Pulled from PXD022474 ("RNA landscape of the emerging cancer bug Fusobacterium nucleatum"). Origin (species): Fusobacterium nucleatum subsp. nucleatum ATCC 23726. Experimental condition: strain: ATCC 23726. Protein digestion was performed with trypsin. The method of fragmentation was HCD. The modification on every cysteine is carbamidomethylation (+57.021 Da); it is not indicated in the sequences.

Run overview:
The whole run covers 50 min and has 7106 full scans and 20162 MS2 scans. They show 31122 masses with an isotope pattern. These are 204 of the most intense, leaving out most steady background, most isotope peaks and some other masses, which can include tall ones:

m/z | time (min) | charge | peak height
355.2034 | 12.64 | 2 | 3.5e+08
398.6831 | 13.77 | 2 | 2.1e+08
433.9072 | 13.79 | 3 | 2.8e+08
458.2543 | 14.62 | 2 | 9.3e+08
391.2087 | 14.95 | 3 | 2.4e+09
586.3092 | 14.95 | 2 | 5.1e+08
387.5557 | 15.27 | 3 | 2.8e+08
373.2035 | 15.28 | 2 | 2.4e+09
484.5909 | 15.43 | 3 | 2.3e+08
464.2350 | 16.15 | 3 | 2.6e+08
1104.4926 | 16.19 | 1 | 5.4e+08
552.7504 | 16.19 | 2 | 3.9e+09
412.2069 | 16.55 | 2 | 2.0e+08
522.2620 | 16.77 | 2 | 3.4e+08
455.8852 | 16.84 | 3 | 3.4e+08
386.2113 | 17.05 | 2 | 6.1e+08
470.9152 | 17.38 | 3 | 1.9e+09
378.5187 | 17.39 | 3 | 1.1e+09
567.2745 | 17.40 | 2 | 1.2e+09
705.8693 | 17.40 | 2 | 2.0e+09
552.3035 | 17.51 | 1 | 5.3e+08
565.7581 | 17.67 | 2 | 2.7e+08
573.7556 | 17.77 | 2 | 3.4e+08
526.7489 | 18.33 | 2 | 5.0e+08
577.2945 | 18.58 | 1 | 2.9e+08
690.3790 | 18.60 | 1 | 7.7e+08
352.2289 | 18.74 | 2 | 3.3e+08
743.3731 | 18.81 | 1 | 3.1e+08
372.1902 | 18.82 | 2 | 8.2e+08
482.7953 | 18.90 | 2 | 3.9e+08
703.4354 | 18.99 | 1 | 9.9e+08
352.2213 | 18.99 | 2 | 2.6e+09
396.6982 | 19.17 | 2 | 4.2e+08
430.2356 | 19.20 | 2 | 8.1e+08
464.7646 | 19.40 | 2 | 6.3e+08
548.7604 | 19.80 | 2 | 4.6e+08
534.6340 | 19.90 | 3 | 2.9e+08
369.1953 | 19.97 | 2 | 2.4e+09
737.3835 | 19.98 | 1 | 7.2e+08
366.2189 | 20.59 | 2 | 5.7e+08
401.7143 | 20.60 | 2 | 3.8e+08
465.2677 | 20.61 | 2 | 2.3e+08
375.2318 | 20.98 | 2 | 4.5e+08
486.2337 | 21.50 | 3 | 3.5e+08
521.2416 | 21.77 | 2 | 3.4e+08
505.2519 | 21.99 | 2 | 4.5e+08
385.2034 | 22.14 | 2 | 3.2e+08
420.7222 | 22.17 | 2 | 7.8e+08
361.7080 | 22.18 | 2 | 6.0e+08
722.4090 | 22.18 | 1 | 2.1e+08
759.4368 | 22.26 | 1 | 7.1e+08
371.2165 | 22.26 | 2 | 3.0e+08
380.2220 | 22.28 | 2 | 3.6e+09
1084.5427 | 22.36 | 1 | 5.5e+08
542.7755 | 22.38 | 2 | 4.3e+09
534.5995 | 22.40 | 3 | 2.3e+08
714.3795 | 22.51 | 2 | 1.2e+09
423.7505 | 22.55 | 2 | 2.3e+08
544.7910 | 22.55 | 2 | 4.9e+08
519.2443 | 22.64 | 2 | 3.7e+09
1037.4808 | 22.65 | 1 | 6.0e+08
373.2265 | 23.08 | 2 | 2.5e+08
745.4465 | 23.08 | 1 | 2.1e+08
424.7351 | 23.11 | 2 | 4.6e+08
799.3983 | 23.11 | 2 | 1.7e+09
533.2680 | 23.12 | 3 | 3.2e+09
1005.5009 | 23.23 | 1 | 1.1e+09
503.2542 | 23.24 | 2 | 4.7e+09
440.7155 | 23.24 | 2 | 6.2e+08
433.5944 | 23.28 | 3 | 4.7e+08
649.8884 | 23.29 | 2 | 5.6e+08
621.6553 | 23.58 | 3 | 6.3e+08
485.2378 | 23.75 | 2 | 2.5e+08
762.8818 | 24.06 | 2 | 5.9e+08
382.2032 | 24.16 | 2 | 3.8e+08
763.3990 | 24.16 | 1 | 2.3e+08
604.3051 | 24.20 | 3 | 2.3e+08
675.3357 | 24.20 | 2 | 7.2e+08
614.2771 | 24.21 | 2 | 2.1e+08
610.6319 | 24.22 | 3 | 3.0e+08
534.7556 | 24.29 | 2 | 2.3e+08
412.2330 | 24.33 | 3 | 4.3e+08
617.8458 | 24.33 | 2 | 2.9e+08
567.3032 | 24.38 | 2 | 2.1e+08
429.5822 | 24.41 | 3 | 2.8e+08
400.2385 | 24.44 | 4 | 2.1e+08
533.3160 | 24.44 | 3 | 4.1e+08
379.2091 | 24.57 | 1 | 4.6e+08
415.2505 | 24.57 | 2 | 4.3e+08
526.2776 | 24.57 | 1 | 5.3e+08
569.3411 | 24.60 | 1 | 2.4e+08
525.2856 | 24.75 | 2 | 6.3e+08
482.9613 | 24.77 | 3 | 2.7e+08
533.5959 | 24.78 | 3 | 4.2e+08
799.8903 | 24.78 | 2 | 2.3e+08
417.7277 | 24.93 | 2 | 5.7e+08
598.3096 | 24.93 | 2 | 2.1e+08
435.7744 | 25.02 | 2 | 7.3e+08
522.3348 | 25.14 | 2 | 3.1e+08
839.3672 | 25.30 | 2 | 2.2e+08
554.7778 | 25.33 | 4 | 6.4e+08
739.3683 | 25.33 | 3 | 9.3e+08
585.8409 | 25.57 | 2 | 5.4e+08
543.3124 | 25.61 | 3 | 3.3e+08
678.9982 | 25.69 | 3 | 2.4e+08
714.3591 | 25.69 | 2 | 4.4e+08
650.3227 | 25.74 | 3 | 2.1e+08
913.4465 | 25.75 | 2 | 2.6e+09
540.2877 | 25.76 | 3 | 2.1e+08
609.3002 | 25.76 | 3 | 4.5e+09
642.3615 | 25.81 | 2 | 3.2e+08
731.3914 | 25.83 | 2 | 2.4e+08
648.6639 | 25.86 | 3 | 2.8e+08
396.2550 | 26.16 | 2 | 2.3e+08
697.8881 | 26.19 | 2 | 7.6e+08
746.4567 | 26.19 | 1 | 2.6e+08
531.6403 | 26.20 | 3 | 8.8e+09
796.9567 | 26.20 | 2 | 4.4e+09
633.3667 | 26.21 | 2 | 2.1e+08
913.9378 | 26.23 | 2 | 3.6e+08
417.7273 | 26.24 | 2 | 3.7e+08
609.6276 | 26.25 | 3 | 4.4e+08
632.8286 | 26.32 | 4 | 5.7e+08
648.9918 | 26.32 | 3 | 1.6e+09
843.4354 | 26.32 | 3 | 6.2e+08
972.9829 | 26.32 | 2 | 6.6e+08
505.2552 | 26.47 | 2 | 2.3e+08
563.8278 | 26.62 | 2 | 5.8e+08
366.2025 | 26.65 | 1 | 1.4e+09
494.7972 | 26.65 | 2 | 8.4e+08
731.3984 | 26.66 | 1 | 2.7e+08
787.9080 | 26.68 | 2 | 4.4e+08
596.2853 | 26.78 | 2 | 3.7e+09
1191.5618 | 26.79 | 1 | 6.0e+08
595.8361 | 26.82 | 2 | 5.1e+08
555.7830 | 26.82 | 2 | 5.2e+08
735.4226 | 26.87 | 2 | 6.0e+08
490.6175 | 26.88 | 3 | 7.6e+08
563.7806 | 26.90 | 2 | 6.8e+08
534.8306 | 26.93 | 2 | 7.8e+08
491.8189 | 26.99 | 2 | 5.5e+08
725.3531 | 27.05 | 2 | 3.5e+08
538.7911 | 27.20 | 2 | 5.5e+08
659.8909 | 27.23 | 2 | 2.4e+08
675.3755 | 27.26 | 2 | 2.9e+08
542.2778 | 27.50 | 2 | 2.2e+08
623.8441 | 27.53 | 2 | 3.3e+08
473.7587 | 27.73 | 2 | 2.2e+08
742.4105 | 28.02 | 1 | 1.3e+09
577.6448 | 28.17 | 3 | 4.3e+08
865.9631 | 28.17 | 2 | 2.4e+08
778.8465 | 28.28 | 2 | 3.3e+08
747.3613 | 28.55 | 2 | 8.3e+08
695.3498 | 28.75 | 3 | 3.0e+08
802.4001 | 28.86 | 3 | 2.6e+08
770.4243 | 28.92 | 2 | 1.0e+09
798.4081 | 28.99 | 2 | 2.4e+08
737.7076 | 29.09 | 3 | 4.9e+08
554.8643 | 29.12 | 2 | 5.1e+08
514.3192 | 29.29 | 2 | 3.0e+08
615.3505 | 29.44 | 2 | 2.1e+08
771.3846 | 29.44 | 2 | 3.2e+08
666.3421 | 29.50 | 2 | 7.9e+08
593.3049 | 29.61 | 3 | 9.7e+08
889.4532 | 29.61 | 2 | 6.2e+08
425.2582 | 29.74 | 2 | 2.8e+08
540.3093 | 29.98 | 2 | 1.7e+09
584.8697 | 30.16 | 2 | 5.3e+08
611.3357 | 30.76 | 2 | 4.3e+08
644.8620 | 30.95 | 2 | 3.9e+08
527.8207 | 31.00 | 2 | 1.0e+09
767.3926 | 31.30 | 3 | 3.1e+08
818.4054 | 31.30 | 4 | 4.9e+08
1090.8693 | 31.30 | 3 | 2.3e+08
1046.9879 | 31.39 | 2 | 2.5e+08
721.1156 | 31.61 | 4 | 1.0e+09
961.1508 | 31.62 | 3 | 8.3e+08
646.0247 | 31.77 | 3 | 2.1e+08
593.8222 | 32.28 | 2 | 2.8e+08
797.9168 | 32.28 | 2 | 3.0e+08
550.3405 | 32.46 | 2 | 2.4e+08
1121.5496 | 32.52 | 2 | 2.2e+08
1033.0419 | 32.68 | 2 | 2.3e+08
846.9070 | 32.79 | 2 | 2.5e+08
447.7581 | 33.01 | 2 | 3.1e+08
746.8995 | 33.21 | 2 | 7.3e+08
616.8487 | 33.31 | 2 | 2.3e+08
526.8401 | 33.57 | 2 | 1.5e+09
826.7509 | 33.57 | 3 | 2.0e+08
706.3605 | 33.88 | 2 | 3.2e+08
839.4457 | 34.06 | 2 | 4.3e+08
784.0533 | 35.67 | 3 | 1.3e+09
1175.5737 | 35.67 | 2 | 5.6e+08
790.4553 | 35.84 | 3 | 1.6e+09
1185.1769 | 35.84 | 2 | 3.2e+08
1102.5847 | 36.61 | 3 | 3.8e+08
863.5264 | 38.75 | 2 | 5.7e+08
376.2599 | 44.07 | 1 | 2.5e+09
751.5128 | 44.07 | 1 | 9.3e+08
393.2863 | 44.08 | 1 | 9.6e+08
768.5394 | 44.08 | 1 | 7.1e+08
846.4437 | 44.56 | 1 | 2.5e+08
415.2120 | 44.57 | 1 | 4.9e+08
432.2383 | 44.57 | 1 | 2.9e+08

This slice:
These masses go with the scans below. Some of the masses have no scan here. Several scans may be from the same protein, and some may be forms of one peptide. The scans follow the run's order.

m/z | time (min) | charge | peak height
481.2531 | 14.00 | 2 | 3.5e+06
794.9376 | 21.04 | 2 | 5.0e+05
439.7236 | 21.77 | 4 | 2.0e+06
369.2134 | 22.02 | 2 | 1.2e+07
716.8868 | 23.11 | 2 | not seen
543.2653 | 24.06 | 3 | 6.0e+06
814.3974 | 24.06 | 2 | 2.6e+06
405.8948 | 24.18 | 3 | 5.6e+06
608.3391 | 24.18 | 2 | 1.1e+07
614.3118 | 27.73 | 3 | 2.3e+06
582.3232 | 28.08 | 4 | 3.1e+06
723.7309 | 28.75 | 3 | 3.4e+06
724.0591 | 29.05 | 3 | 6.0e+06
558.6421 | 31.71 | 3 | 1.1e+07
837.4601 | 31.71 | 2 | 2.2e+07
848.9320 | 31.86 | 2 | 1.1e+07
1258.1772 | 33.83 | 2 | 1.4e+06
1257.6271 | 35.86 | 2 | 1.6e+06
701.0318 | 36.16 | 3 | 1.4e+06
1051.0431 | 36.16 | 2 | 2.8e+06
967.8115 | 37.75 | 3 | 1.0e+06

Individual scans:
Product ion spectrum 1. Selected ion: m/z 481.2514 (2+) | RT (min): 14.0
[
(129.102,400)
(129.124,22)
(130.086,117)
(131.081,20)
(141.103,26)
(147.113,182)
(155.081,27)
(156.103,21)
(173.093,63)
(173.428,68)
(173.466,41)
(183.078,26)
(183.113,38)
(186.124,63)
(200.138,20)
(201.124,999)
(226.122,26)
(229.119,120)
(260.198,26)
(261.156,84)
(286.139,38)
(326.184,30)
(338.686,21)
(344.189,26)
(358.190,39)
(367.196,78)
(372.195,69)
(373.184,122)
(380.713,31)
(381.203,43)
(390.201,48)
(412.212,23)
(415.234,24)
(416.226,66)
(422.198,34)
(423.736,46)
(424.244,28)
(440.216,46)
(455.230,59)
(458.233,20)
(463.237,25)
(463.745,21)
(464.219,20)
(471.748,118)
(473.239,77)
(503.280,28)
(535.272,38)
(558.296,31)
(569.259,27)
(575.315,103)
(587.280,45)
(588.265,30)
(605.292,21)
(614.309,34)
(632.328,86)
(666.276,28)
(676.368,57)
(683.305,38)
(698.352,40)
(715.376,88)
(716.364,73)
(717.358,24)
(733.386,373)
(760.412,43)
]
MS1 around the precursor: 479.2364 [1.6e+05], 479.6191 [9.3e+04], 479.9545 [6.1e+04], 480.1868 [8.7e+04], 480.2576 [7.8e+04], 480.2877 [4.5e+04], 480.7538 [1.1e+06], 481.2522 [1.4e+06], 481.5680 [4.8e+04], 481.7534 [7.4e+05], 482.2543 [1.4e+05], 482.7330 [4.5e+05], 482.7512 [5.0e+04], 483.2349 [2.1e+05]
Peptide candidates:
1. DLGTGKENK (0.99)
Peak annotations: 147.113 = y1 | 261.156 = y2 | 390.201 = y3 | 575.315 = y5 | 676.368 = y6 | 338.686 = y6++ | 733.386 = y7 | 367.196 = y7++ | 423.736 = y8++ | 229.119 = b2 | 286.139 = b3 | 129.102 = y1-H2O | 130.086 = y1-NH3 | 715.376 = y7-H2O | 716.364 = y7-NH3 | 358.190 = y7-H2O++ | 201.124 = a2 | 186.124 = int. GK

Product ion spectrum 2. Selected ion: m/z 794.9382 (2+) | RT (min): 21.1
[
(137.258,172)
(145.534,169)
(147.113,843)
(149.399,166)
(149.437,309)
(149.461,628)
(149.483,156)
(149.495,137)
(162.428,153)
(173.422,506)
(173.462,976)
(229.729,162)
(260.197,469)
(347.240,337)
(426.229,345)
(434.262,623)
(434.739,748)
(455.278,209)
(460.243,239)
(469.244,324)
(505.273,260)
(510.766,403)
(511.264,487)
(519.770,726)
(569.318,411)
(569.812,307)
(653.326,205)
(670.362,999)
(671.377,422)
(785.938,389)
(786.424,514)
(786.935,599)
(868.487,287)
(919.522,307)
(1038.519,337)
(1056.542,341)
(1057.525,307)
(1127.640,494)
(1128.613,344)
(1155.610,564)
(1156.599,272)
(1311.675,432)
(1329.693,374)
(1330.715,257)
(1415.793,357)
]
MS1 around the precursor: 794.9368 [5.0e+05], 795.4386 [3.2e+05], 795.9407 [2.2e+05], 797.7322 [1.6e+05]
Peptide candidates:
1. RQAVTNPTSTVSSIK (0.98)
Peak annotations: 147.113 = y1 | 260.197 = y2 | 434.262 = y4 | 919.522 = y9 | 455.278 = b4 | 670.362 = b6 | 434.739 = b8++ | 1056.542 = b10 | 1155.610 = b11 | 1329.693 = b13 | 653.326 = b6-NH3 | 426.229 = b8-NH3++ | 469.244 = b9-H2O++ | 1038.519 = b10-H2O | 519.770 = b10-H2O++ | 1311.675 = b13-H2O | 785.938 = precursor-H2O++ | 786.424 = precursor-NH3++

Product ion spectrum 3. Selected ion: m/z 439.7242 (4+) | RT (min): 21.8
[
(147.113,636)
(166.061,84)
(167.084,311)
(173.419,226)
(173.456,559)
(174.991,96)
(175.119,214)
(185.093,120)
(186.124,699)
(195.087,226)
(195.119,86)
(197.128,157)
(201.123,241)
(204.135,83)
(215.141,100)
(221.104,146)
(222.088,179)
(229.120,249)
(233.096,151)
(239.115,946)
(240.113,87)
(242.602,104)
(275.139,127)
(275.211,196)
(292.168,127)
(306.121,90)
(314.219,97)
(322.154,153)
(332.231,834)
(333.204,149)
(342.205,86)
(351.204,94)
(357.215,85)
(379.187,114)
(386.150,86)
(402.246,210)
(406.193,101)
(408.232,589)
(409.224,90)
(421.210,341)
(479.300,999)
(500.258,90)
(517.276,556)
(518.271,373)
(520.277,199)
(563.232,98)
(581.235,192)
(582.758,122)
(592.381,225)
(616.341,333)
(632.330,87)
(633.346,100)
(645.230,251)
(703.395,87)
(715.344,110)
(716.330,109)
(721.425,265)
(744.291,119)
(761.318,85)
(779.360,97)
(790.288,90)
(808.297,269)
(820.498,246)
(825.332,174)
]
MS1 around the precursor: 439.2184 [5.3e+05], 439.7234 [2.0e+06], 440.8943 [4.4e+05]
Peptide candidates:
1. THM(ox)GSDYKVEIFGKK (0.99)
Peak annotations: 147.113 = y1 | 275.211 = y2 | 332.231 = y3 | 479.300 = y4 | 592.381 = y5 | 721.425 = y6 | 820.498 = y7 | 239.115 = b2 | 386.150 = b3 | 222.088 = b4++ | 645.230 = b6 | 808.297 = b7 | 582.758 = b10++ | 314.219 = y3-H2O | 221.104 = b2-H2O | 322.154 = b3-CH4SO | 581.235 = b6-CH4SO | 790.288 = b7-H2O | 342.205 = int. VEI | 357.215 = int. KVE | 520.277 = int. YKVE

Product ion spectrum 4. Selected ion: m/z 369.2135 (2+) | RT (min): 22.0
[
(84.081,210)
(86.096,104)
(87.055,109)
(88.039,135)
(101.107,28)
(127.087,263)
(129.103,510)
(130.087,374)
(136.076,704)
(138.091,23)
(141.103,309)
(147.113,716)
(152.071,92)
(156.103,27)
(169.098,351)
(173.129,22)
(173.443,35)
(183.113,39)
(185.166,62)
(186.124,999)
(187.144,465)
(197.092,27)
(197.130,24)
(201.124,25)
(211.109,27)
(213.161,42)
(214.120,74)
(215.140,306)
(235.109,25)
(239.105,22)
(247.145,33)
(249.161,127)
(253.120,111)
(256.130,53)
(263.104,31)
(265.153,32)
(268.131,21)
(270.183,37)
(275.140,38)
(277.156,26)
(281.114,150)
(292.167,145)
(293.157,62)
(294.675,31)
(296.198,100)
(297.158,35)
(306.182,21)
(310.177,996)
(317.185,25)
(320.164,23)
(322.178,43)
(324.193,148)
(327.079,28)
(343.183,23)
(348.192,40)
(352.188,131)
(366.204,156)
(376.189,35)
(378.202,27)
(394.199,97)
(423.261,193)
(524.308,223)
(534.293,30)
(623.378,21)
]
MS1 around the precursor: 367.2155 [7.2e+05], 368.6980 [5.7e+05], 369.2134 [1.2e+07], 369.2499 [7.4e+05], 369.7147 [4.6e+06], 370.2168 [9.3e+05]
Peptide candidates: no confident match

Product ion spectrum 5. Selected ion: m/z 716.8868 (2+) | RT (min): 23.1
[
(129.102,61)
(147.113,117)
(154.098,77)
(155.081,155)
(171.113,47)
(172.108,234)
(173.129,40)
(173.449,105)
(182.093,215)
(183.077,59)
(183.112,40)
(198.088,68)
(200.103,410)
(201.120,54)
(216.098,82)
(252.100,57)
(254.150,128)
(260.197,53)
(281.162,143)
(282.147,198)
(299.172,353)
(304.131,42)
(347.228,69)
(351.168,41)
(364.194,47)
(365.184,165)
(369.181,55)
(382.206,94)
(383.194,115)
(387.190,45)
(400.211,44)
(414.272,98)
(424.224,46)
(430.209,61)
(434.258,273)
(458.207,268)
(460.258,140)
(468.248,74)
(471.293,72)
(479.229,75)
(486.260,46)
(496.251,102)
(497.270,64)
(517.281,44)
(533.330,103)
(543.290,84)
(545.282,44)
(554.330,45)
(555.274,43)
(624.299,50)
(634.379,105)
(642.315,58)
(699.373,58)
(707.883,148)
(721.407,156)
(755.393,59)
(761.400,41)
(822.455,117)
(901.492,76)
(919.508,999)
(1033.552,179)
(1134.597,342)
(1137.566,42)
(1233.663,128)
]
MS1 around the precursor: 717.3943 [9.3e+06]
Compared with scan 2, this peptide measures about 156.10 Da lighter. The peaks in common include scan 2's y1, y2, y4 and y9. Moved by the same mass: that scan's b4 to 299.172 (b3 here).
Peptide candidates:
1. QAVTNPTSTVSSIK (0.99)
Peak annotations: 147.113 = y1 | 260.197 = y2 | 347.228 = y3 | 434.258 = y4 | 533.330 = y5 | 634.379 = y6 | 721.407 = y7 | 822.455 = y8 | 919.508 = y9 | 460.258 = y9++ | 1033.552 = y10 | 517.281 = y10++ | 1134.597 = y11 | 1233.663 = y12 | 200.103 = b2 | 299.172 = b3 | 129.102 = y1-H2O | 901.492 = y9-H2O | 182.093 = b2-H2O | 183.077 = b2-NH3 | 281.162 = b3-H2O | 282.147 = b3-NH3 | 382.206 = b4-H2O | 383.194 = b4-NH3 | 496.251 = b5-H2O | 172.108 = a2 | 707.883 = precursor-H2O++ | 171.113 = int. AV | 198.088 = int. TN-H2O | 216.098 = int. TN | 387.190 = int. PTST

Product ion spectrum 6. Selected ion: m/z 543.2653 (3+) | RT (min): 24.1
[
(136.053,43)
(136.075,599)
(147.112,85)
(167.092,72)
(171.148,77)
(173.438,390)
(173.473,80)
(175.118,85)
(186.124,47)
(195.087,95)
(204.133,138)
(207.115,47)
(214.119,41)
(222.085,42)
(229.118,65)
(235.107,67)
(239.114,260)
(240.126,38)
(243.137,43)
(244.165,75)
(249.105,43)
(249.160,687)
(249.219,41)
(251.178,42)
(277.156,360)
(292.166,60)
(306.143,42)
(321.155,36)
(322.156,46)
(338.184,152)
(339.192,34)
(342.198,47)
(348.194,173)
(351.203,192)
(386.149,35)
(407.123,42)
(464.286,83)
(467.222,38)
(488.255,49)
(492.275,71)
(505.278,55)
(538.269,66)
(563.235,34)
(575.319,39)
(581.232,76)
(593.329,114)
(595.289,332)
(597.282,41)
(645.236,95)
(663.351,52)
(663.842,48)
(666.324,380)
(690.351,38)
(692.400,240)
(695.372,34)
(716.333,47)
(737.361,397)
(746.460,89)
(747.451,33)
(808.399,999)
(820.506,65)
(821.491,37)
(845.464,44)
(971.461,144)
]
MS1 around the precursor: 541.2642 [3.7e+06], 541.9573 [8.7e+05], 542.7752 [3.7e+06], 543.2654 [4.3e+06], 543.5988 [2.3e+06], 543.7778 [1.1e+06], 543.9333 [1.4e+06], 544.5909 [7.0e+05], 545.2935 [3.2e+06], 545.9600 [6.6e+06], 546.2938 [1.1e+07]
Relative to scan 3, the neutral mass is about 128.09 Da lighter. The peaks in common include scan 3's b2, b3, b4++, b6 and y1. Shifted by that mass: scan 3's y3 to 204.133 (y2 here), y4 to 351.203 (y3 here), y5 to 464.286 (y4 here), y6 to 593.329 (y5 here), y7 to 692.400 (y6 here).
Peptide candidates:
1. THM(ox)GSDYKVEIFGK (0.99)
Peak annotations: 147.112 = y1 | 204.133 = y2 | 351.203 = y3 | 464.286 = y4 | 593.329 = y5 | 692.400 = y6 | 820.506 = y7 | 492.275 = y8++ | 239.114 = b2 | 386.149 = b3 | 222.085 = b4++ | 645.236 = b6 | 186.124 = y2-H2O | 575.319 = y5-H2O | 338.184 = y6-NH3++ | 581.232 = b6-CH4SO | 407.123 = int. M(ox)GSD | 136.075 = imm. Y
Further peaks fit a co-eluting peptide: LYAAAGAEYR/2 at m/z 542.78, with 175.118 = y1 | 277.156 = b2 | 348.194 = b3 | 467.222 = y3 | 666.324 = y6 | 737.361 = y7 | 808.399 = y8 | 971.461 = y9

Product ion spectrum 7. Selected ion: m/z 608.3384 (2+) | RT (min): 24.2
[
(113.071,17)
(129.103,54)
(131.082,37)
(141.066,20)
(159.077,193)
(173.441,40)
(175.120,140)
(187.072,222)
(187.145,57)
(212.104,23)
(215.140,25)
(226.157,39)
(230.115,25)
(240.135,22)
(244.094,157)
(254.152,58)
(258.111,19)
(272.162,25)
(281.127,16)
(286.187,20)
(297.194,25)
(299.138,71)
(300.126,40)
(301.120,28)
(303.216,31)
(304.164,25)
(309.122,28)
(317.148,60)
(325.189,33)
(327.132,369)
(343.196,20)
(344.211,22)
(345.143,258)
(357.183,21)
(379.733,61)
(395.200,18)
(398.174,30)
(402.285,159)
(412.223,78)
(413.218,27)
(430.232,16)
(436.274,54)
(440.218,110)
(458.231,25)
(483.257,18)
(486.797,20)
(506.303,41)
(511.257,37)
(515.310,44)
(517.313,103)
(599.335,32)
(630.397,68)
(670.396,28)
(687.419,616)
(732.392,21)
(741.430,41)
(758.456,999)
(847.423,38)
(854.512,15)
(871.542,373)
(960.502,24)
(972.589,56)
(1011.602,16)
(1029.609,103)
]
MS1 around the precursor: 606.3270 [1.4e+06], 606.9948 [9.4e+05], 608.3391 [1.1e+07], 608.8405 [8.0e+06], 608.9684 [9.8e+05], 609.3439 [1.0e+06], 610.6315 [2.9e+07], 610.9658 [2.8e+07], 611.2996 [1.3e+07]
Peptide candidates:
1. DAGTIAGLDVKR (0.99)
Peak annotations: 175.120 = y1 | 303.216 = y2 | 402.285 = y3 | 517.313 = y4 | 630.397 = y5 | 687.419 = y6 | 344.211 = y6++ | 758.456 = y7 | 379.733 = y7++ | 871.542 = y8 | 436.274 = y8++ | 972.589 = y9 | 486.797 = y9++ | 1029.609 = y10 | 515.310 = y10++ | 187.072 = b2 | 244.094 = b3 | 345.143 = b4 | 458.231 = b5 | 286.187 = y2-NH3 | 670.396 = y6-NH3 | 741.430 = y7-NH3 | 854.512 = y8-NH3 | 1011.602 = y10-H2O | 506.303 = y10-H2O++ | 327.132 = b4-H2O | 440.218 = b5-H2O | 511.257 = b6-H2O | 159.077 = a2 | 317.148 = a4 | 430.232 = a5 | 599.335 = precursor-H2O++ | 187.145 = int. TI-CO | 212.104 = int. AGT-H2O | 215.140 = int. TI | 230.115 = int. AGT | 254.152 = int. GTI-H2O | 272.162 = int. GTI

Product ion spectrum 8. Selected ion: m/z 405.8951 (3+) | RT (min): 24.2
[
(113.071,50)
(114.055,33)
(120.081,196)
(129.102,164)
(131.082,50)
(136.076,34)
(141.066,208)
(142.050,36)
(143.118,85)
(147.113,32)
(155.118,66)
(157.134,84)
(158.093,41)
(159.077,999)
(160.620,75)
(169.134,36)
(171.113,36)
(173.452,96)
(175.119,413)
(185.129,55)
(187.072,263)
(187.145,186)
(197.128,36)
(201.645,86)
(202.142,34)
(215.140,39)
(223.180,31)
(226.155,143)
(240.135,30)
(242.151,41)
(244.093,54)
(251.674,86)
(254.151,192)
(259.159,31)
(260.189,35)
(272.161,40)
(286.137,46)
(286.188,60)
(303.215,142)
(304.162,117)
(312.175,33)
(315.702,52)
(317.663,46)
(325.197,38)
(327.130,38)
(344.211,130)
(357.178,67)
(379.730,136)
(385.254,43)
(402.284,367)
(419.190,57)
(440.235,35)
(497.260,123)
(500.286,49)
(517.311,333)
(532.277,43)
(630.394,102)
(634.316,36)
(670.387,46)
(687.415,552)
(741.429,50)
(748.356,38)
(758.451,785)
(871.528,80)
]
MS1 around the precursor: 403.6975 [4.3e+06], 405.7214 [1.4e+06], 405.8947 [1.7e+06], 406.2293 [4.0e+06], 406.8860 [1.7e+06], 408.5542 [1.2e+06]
The same neutral mass as scan 7, at another charge and at about the same time. The peaks in common include scan 7's y2, y3, y4, y5, y6, y6++, y7 and y7++.
Peptide candidates:
1. DAGTIAGLDVKR (0.99)
Peak annotations: 175.119 = y1 | 303.215 = y2 | 402.284 = y3 | 201.645 = y3++ | 517.311 = y4 | 259.159 = y4++ | 630.394 = y5 | 315.702 = y5++ | 687.415 = y6 | 344.211 = y6++ | 758.451 = y7 | 379.730 = y7++ | 187.072 = b2 | 244.093 = b3 | 158.093 = y1-NH3 | 286.188 = y2-NH3 | 385.254 = y3-NH3 | 500.286 = y4-NH3 | 670.387 = y6-NH3 | 741.429 = y7-NH3 | 327.130 = b4-H2O | 159.077 = a2 | 143.118 = int. GL-CO | 157.134 = int. IA-CO | 171.113 = int. GL | 185.129 = int. IA | 187.145 = int. TI-CO | 197.128 = int. TI-H2O | 215.140 = int. TI | 242.151 = int. IAG | 254.151 = int. GTI-H2O | 272.161 = int. GTI | 357.178 = int. AGLD

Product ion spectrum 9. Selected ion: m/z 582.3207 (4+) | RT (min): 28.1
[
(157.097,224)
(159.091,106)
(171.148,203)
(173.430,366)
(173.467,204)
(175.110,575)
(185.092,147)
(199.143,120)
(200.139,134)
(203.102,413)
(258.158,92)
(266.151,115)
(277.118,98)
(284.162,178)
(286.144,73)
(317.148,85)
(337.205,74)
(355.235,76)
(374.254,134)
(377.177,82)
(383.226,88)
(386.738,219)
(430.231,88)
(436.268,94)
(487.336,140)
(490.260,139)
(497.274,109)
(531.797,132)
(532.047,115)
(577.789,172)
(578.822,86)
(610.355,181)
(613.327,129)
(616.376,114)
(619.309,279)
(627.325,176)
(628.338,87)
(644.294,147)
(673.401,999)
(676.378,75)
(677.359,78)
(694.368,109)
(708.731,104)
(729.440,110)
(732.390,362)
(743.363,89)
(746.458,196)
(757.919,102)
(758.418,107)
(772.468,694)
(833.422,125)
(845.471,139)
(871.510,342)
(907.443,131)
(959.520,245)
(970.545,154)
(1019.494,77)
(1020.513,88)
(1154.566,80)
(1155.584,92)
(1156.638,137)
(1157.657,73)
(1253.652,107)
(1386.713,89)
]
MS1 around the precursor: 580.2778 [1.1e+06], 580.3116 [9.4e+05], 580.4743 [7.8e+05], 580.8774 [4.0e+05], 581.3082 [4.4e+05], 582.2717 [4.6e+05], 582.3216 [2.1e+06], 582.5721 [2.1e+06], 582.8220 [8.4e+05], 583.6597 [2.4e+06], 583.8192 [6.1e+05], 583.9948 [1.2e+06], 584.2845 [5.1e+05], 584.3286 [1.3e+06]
Peptide candidates:
1. TTPSVVNIKDN(deam)GEVVVGEIAKR (0.65)
Peak annotations: 374.254 = y3 | 487.336 = y4 | 616.376 = y5 | 673.401 = y6 | 337.205 = y6++ | 772.468 = y7 | 386.738 = y7++ | 258.158 = y7+++ | 436.268 = y8++ | 1386.713 = y13 | 757.919 = y14++ | 970.545 = y18++ | 676.378 = y19+++ | 708.731 = y20+++ | 531.797 = y20++++ | 203.102 = b2 | 185.092 = b2-H2O | 175.110 = a2 | 266.151 = int. PSV-H2O | 284.162 = int. PSV | 355.235 = int. VVVG | 497.274 = int. PSVVN | 610.355 = int. PSVVNI | 532.047 = y20++++ iso1 | 758.418 = y14++ iso1

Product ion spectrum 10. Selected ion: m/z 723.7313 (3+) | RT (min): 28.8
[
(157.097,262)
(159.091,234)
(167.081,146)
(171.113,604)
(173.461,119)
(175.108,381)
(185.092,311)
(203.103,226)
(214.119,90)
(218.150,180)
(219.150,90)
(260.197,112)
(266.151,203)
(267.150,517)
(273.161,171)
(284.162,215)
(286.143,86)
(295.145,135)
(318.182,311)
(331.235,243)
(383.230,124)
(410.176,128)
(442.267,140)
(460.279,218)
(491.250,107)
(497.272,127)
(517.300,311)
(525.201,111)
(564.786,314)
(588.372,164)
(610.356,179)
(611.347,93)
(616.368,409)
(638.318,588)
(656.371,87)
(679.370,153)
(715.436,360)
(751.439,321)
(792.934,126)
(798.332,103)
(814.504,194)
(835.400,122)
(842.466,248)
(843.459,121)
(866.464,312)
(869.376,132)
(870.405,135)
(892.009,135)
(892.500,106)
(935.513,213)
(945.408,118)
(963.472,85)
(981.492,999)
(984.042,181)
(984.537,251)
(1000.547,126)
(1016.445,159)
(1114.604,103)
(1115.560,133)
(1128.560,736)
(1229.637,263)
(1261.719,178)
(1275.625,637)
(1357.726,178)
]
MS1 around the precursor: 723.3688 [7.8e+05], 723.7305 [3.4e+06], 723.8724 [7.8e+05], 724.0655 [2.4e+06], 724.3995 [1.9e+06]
Peptide candidates:
1. TTPSVVNIKDNGEVVVGEIAK (0.99)
Peak annotations: 218.150 = y2 | 331.235 = y3 | 460.279 = y4 | 517.300 = y5 | 616.368 = y6 | 715.436 = y7 | 814.504 = y8 | 1114.604 = y11 | 1229.637 = y12 | 1357.726 = y13 | 679.370 = y13++ | 792.934 = y15++ | 842.466 = y16++ | 892.009 = y17++ | 935.513 = y18++ | 984.042 = y19++ | 203.103 = b2 | 442.267 = y4-H2O | 185.092 = b2-H2O | 175.108 = a2 | 266.151 = int. PSV-H2O | 284.162 = int. PSV | 383.230 = int. PSVV | 497.272 = int. PSVVN | 610.356 = int. PSVVNI | 984.537 = y19++ iso1

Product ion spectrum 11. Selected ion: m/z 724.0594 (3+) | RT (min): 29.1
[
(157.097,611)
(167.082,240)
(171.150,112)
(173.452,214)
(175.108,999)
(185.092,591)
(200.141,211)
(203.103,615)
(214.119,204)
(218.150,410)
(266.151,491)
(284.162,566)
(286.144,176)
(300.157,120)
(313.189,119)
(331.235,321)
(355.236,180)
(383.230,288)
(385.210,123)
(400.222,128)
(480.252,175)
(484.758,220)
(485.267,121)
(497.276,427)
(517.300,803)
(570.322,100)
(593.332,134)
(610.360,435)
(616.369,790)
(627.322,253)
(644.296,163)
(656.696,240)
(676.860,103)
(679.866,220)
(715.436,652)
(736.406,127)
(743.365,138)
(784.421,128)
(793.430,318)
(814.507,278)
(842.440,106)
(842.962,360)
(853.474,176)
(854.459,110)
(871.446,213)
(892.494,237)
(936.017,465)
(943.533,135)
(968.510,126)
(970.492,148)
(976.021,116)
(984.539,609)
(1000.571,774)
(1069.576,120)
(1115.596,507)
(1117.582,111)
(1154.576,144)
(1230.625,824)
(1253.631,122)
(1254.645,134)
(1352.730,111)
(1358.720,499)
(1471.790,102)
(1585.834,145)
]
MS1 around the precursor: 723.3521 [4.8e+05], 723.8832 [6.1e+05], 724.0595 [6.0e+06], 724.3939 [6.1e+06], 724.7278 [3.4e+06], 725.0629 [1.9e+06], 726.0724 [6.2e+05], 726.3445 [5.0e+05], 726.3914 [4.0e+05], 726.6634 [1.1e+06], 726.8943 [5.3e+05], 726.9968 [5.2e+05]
Compared with scan 10, this peptide measures about 0.98 Da heavier. Recurring here: scan 10's b2, y2, y3, y5, y6, y7 and y8. Shifted by that mass, divided by the ion's charge: that scan's y11 to 1115.596, y12 to 1230.625, y13 to 1358.720, y13++ to 679.866, y15++ to 793.430.
Peptide candidates:
1. TTPSVVNIKDN(deam)GEVVVGEIAK (0.99)
Peak annotations: 218.150 = y2 | 331.235 = y3 | 517.300 = y5 | 616.369 = y6 | 715.436 = y7 | 814.507 = y8 | 1000.571 = y10 | 1115.596 = y11 | 1230.625 = y12 | 1358.720 = y13 | 679.866 = y13++ | 736.406 = y14++ | 1585.834 = y15 | 793.430 = y15++ | 842.962 = y16++ | 892.494 = y17++ | 936.017 = y18++ | 984.539 = y19++ | 656.696 = y19+++ | 203.103 = b2 | 300.157 = b3 | 200.141 = y2-H2O | 784.421 = y15-H2O++ | 976.021 = y19-NH3++ | 185.092 = b2-H2O | 968.510 = b19-NH3++ | 175.108 = a2 | 157.097 = int. VG | 214.119 = int. VN | 266.151 = int. PSV-H2O | 284.162 = int. PSV | 313.189 = int. VVN | 355.236 = int. VVVG | 383.230 = int. PSVV | 385.210 = int. TPSV | 400.222 = int. SVVN | 497.276 = int. PSVVN | 610.360 = int. PSVVNI

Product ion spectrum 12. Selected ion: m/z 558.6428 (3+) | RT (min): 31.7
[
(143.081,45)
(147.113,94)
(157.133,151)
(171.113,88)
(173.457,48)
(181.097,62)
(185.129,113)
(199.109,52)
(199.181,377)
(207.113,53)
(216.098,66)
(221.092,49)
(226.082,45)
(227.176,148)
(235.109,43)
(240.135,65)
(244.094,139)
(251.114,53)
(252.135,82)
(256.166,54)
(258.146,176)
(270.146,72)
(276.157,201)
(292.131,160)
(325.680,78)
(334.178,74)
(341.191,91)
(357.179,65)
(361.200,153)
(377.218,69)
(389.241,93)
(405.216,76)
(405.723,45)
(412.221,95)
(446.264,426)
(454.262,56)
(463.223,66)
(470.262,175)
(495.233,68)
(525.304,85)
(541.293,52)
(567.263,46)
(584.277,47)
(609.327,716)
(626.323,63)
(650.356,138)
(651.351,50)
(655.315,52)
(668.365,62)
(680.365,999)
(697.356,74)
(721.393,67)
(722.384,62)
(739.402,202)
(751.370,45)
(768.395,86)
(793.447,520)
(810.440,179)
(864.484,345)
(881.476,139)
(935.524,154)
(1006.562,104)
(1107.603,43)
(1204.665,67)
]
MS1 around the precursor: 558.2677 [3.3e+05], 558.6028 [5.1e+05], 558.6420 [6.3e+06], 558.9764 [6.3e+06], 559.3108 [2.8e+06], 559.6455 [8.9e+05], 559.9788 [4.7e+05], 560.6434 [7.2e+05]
Peptide candidates:
1. IINEPTAAALAYGLEK (0.99)
Peak annotations: 147.113 = y1 | 276.157 = y2 | 389.241 = y3 | 446.264 = y4 | 609.327 = y5 | 680.365 = y6 | 793.447 = y7 | 864.484 = y8 | 935.524 = y9 | 1006.562 = y10 | 1107.603 = y11 | 1204.665 = y12 | 227.176 = b2 | 470.262 = b4 | 668.365 = b6 | 739.402 = b7 | 810.440 = b8 | 881.476 = b9 | 258.146 = y2-H2O | 650.356 = b6-H2O | 721.393 = b7-H2O | 199.181 = a2 | 143.081 = int. AA | 157.133 = int. AL-CO | 171.113 = int. GL | 181.097 = int. PT-H2O | 185.129 = int. AL | 199.109 = int. PT | 207.113 = int. AY-CO | 216.098 = int. NE-CO | 221.092 = int. YG | 226.082 = int. NE-H2O | 235.109 = int. AY | 244.094 = int. NE | 252.135 = int. PTA-H2O | 256.166 = int. AAL | 270.146 = int. PTA | 292.131 = int. AYG | 334.178 = int. YGL | 357.179 = int. INE | 405.216 = int. LAYG | 412.221 = int. PTAAA | 463.223 = int. YGLE | 525.304 = int. PTAAAL

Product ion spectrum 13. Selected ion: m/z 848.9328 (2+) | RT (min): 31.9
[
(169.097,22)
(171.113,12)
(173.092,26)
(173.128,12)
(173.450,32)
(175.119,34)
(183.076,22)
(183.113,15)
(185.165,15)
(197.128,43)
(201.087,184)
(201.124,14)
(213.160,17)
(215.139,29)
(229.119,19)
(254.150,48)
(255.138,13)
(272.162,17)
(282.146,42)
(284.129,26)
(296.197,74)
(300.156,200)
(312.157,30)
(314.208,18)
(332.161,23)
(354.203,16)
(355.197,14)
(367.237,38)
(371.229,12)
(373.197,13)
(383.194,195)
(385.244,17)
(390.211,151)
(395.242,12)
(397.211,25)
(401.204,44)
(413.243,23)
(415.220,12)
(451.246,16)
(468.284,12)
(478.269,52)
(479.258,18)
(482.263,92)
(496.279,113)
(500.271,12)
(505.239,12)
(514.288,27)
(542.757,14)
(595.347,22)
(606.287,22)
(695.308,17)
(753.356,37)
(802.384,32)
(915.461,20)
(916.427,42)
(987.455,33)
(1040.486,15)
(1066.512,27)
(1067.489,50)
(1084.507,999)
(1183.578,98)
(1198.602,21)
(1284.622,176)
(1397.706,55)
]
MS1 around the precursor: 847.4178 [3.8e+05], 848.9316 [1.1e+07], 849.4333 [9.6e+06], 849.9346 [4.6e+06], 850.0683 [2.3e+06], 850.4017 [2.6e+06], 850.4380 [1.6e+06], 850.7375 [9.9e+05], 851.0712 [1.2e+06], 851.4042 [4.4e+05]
Peptide candidates:
1. EAVITVPAYFTDSQR (0.99)
Peak annotations: 175.119 = y1 | 390.211 = y3 | 505.239 = y4 | 606.287 = y5 | 753.356 = y6 | 916.427 = y7 | 987.455 = y8 | 1084.507 = y9 | 542.757 = y9++ | 1183.578 = y10 | 1284.622 = y11 | 1397.706 = y12 | 201.087 = b2 | 300.156 = b3 | 413.243 = b4 | 514.288 = b5 | 1066.512 = y9-H2O | 1067.489 = y9-NH3 | 183.076 = b2-H2O | 282.146 = b3-H2O | 496.279 = b5-H2O | 595.347 = b6-H2O | 173.092 = a2 | 272.162 = a3 | 385.244 = a4 | 169.097 = int. PA | 171.113 = int. AV | 173.128 = int. TV-CO | 183.113 = int. TV-H2O | 185.165 = int. VI-CO | 197.128 = int. VP | 201.124 = int. TV | 213.160 = int. VI | 215.139 = int. IT | 296.197 = int. VIT-H2O | 314.208 = int. VIT | 332.161 = int. PAY | 695.308 = int. PAYFTD

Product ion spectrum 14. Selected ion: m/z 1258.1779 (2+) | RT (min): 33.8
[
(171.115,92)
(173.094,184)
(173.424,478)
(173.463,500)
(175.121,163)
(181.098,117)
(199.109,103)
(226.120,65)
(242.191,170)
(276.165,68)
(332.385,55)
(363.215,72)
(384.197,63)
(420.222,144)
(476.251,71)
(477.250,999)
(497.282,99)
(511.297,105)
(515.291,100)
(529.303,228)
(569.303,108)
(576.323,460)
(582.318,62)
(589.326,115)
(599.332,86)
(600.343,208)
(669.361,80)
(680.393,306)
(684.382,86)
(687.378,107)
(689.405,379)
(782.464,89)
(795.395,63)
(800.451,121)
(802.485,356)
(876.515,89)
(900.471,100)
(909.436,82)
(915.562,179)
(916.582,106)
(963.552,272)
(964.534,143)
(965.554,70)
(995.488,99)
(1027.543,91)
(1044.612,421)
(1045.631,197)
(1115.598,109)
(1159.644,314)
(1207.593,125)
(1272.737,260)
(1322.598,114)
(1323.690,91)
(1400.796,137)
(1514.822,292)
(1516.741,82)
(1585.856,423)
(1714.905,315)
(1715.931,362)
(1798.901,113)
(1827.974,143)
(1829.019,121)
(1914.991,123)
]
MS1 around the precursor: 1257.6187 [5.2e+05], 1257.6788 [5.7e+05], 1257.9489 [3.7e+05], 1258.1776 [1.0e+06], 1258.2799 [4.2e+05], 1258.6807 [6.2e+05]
Peptide candidates:
1. TALKDASLEANQIDEILLVGGSTR at M+1 (0.99)
Peak annotations: 175.121 = y1 | 276.165 = y2 | 420.222 = y4 | 477.250 = y5 | 576.323 = y6 | 689.405 = y7 | 802.485 = y8 | 915.562 = y9 | 1044.612 = y10 | 1159.644 = y11 | 1272.737 = y12 | 1400.796 = y13 | 1514.822 = y14 | 1585.856 = y15 | 1714.905 = y16 | 1827.974 = y17 | 1914.991 = y18 | 173.094 = b2 | 529.303 = b5 | 600.343 = b6 | 687.378 = b7 | 800.451 = b8 | 511.297 = b5-H2O | 582.318 = b6-H2O | 669.361 = b7-H2O

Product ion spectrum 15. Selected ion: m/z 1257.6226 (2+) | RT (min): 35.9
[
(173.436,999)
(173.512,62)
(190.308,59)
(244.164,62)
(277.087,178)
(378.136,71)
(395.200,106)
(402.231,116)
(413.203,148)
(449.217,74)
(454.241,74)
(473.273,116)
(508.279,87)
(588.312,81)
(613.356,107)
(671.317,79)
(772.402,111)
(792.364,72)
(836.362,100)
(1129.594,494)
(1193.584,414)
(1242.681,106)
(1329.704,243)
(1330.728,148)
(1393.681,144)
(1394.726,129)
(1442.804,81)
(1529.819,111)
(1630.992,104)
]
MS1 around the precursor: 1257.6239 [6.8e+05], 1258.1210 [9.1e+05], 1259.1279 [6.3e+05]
Peptide candidates:
1. ELSTLM(ox)ETSISLPFITM(ox)DATGPK (0.60)
Peak annotations: 244.164 = y2 | 402.231 = y4 | 473.273 = y5 | 836.362 = y8 | 1193.584 = y11 | 1393.681 = y13 | 1329.704 = y13-CH4SO | 1529.819 = y15-CH4SO | 413.203 = b4-H2O

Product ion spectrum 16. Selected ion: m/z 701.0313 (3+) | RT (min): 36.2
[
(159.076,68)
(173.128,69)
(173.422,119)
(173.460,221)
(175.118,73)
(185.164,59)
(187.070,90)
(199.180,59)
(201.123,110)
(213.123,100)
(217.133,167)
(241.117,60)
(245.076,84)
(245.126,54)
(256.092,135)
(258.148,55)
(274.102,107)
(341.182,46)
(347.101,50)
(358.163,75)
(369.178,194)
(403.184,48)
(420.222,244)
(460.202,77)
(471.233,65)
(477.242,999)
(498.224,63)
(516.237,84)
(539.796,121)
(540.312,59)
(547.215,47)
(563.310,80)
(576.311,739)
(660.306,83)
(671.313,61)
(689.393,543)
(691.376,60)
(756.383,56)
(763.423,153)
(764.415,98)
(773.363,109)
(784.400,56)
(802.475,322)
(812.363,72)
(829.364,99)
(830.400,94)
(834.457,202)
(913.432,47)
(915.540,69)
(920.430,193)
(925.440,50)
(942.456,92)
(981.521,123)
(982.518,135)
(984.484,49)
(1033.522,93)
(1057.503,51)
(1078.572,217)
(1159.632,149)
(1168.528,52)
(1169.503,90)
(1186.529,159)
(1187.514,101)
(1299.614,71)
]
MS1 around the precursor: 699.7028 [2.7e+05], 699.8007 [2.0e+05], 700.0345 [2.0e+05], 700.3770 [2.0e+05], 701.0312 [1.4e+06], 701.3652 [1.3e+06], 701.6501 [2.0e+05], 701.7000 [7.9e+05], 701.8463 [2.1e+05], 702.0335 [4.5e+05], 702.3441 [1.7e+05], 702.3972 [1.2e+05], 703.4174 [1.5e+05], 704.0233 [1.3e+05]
Peptide candidates:
1. DASLEANQIDEILLVGGSTR (0.99)
Peak annotations: 175.118 = y1 | 420.222 = y4 | 477.242 = y5 | 576.311 = y6 | 689.393 = y7 | 802.475 = y8 | 1159.632 = y11 | 187.070 = b2 | 274.102 = b3 | 516.237 = b5 | 829.364 = b8 | 942.456 = b9 | 1186.529 = b11 | 1299.614 = b12 | 256.092 = b3-H2O | 369.178 = b4-H2O | 498.224 = b5-H2O | 925.440 = b9-NH3 | 1168.528 = b11-H2O | 1169.503 = b11-NH3 | 159.076 = a2 | 173.128 = int. SL-CO | 201.123 = int. SL | 245.076 = int. DE | 358.163 = int. IDE

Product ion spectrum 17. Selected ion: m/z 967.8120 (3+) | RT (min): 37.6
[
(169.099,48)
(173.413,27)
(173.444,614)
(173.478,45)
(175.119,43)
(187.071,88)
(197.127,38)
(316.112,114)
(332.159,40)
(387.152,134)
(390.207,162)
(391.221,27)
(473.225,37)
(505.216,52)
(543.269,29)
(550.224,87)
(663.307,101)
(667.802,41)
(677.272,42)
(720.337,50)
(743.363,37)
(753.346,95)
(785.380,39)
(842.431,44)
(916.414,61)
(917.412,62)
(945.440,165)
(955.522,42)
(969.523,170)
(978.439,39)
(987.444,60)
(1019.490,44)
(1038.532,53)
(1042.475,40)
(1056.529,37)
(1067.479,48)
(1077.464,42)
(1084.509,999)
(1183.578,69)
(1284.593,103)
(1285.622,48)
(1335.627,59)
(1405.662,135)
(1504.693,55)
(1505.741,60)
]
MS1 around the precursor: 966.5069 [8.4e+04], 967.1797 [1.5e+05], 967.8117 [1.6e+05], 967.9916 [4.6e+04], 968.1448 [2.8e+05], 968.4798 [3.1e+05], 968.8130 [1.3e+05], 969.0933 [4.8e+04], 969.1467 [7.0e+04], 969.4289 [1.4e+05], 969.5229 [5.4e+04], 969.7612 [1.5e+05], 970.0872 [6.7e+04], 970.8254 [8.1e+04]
Relative to scan 13, this peptide measures about 1204.56 Da heavier. Recurring here: that scan's y1, y3, y6, y7, y8, y9 and y10. Moved by the same mass: that scan's b2 to 1405.662 (b13 here), b3 to 1504.693 (b14 here).
Peptide candidates:
1. DAEAYLGEEVKEAVITVPAYFTDSQR (0.99)
Peak annotations: 175.119 = y1 | 390.207 = y3 | 753.346 = y6 | 916.414 = y7 | 987.444 = y8 | 1084.509 = y9 | 1183.578 = y10 | 187.071 = b2 | 316.112 = b3 | 387.152 = b4 | 550.224 = b5 | 663.307 = b6 | 1077.464 = b10 | 667.802 = b12++ | 1405.662 = b13 | 1504.693 = b14 | 1067.479 = y9-NH3 | 169.099 = int. PA | 197.127 = int. VP | 332.159 = int. PAY | 917.412 = y7 iso1

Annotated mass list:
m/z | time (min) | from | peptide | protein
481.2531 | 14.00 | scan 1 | DLGTGKENK | dnaK
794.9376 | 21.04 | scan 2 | RQAVTNPTSTVSSIK | dnaK
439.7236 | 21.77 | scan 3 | THM(ox)GSDYKVEIFGKK | dnaK
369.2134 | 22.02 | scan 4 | unassigned | -
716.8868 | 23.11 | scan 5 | QAVTNPTSTVSSIK | dnaK
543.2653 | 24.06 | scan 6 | THM(ox)GSDYKVEIFGK | dnaK
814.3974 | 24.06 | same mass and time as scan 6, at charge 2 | THM(ox)GSDYKVEIFGK | dnaK
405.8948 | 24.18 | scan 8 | DAGTIAGLDVKR | dnaK
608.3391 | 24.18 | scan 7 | DAGTIAGLDVKR | dnaK
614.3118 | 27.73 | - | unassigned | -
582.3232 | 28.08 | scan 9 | TTPSVVNIKDN(deam)GEVVVGEIAKR (uncertain) | dnaK, if the peptide is right
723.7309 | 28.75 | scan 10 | TTPSVVNIKDNGEVVVGEIAK | dnaK
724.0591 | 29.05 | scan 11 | TTPSVVNIKDN(deam)GEVVVGEIAK | dnaK
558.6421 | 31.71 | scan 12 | IINEPTAAALAYGLEK | dnaK
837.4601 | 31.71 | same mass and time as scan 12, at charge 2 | IINEPTAAALAYGLEK | dnaK
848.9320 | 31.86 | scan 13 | EAVITVPAYFTDSQR | dnaK
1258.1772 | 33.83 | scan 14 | TALKDASLEANQIDEILLVGGSTR at M+1 | dnaK
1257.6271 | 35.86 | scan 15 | ELSTLM(ox)ETSISLPFITM(ox)DATGPK (uncertain) | dnaK, if the peptide is right
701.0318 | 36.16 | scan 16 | DASLEANQIDEILLVGGSTR | dnaK
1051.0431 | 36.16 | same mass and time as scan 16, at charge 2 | DASLEANQIDEILLVGGSTR | dnaK
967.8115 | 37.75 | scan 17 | DAEAYLGEEVKEAVITVPAYFTDSQR | dnaK

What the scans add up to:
- Scans 1, 2, 3, 5, 6, 7, 8, 10, 11, 12, 13, 14, 16 and 17: 12 peptides of Chaperone protein DnaK (dnaK, Q8RH05). These scans cover residues 35-85, 102-127, 132-159, 293-316 and 461-469 of its 607 residues. Scans 9 and 15 may belong here too.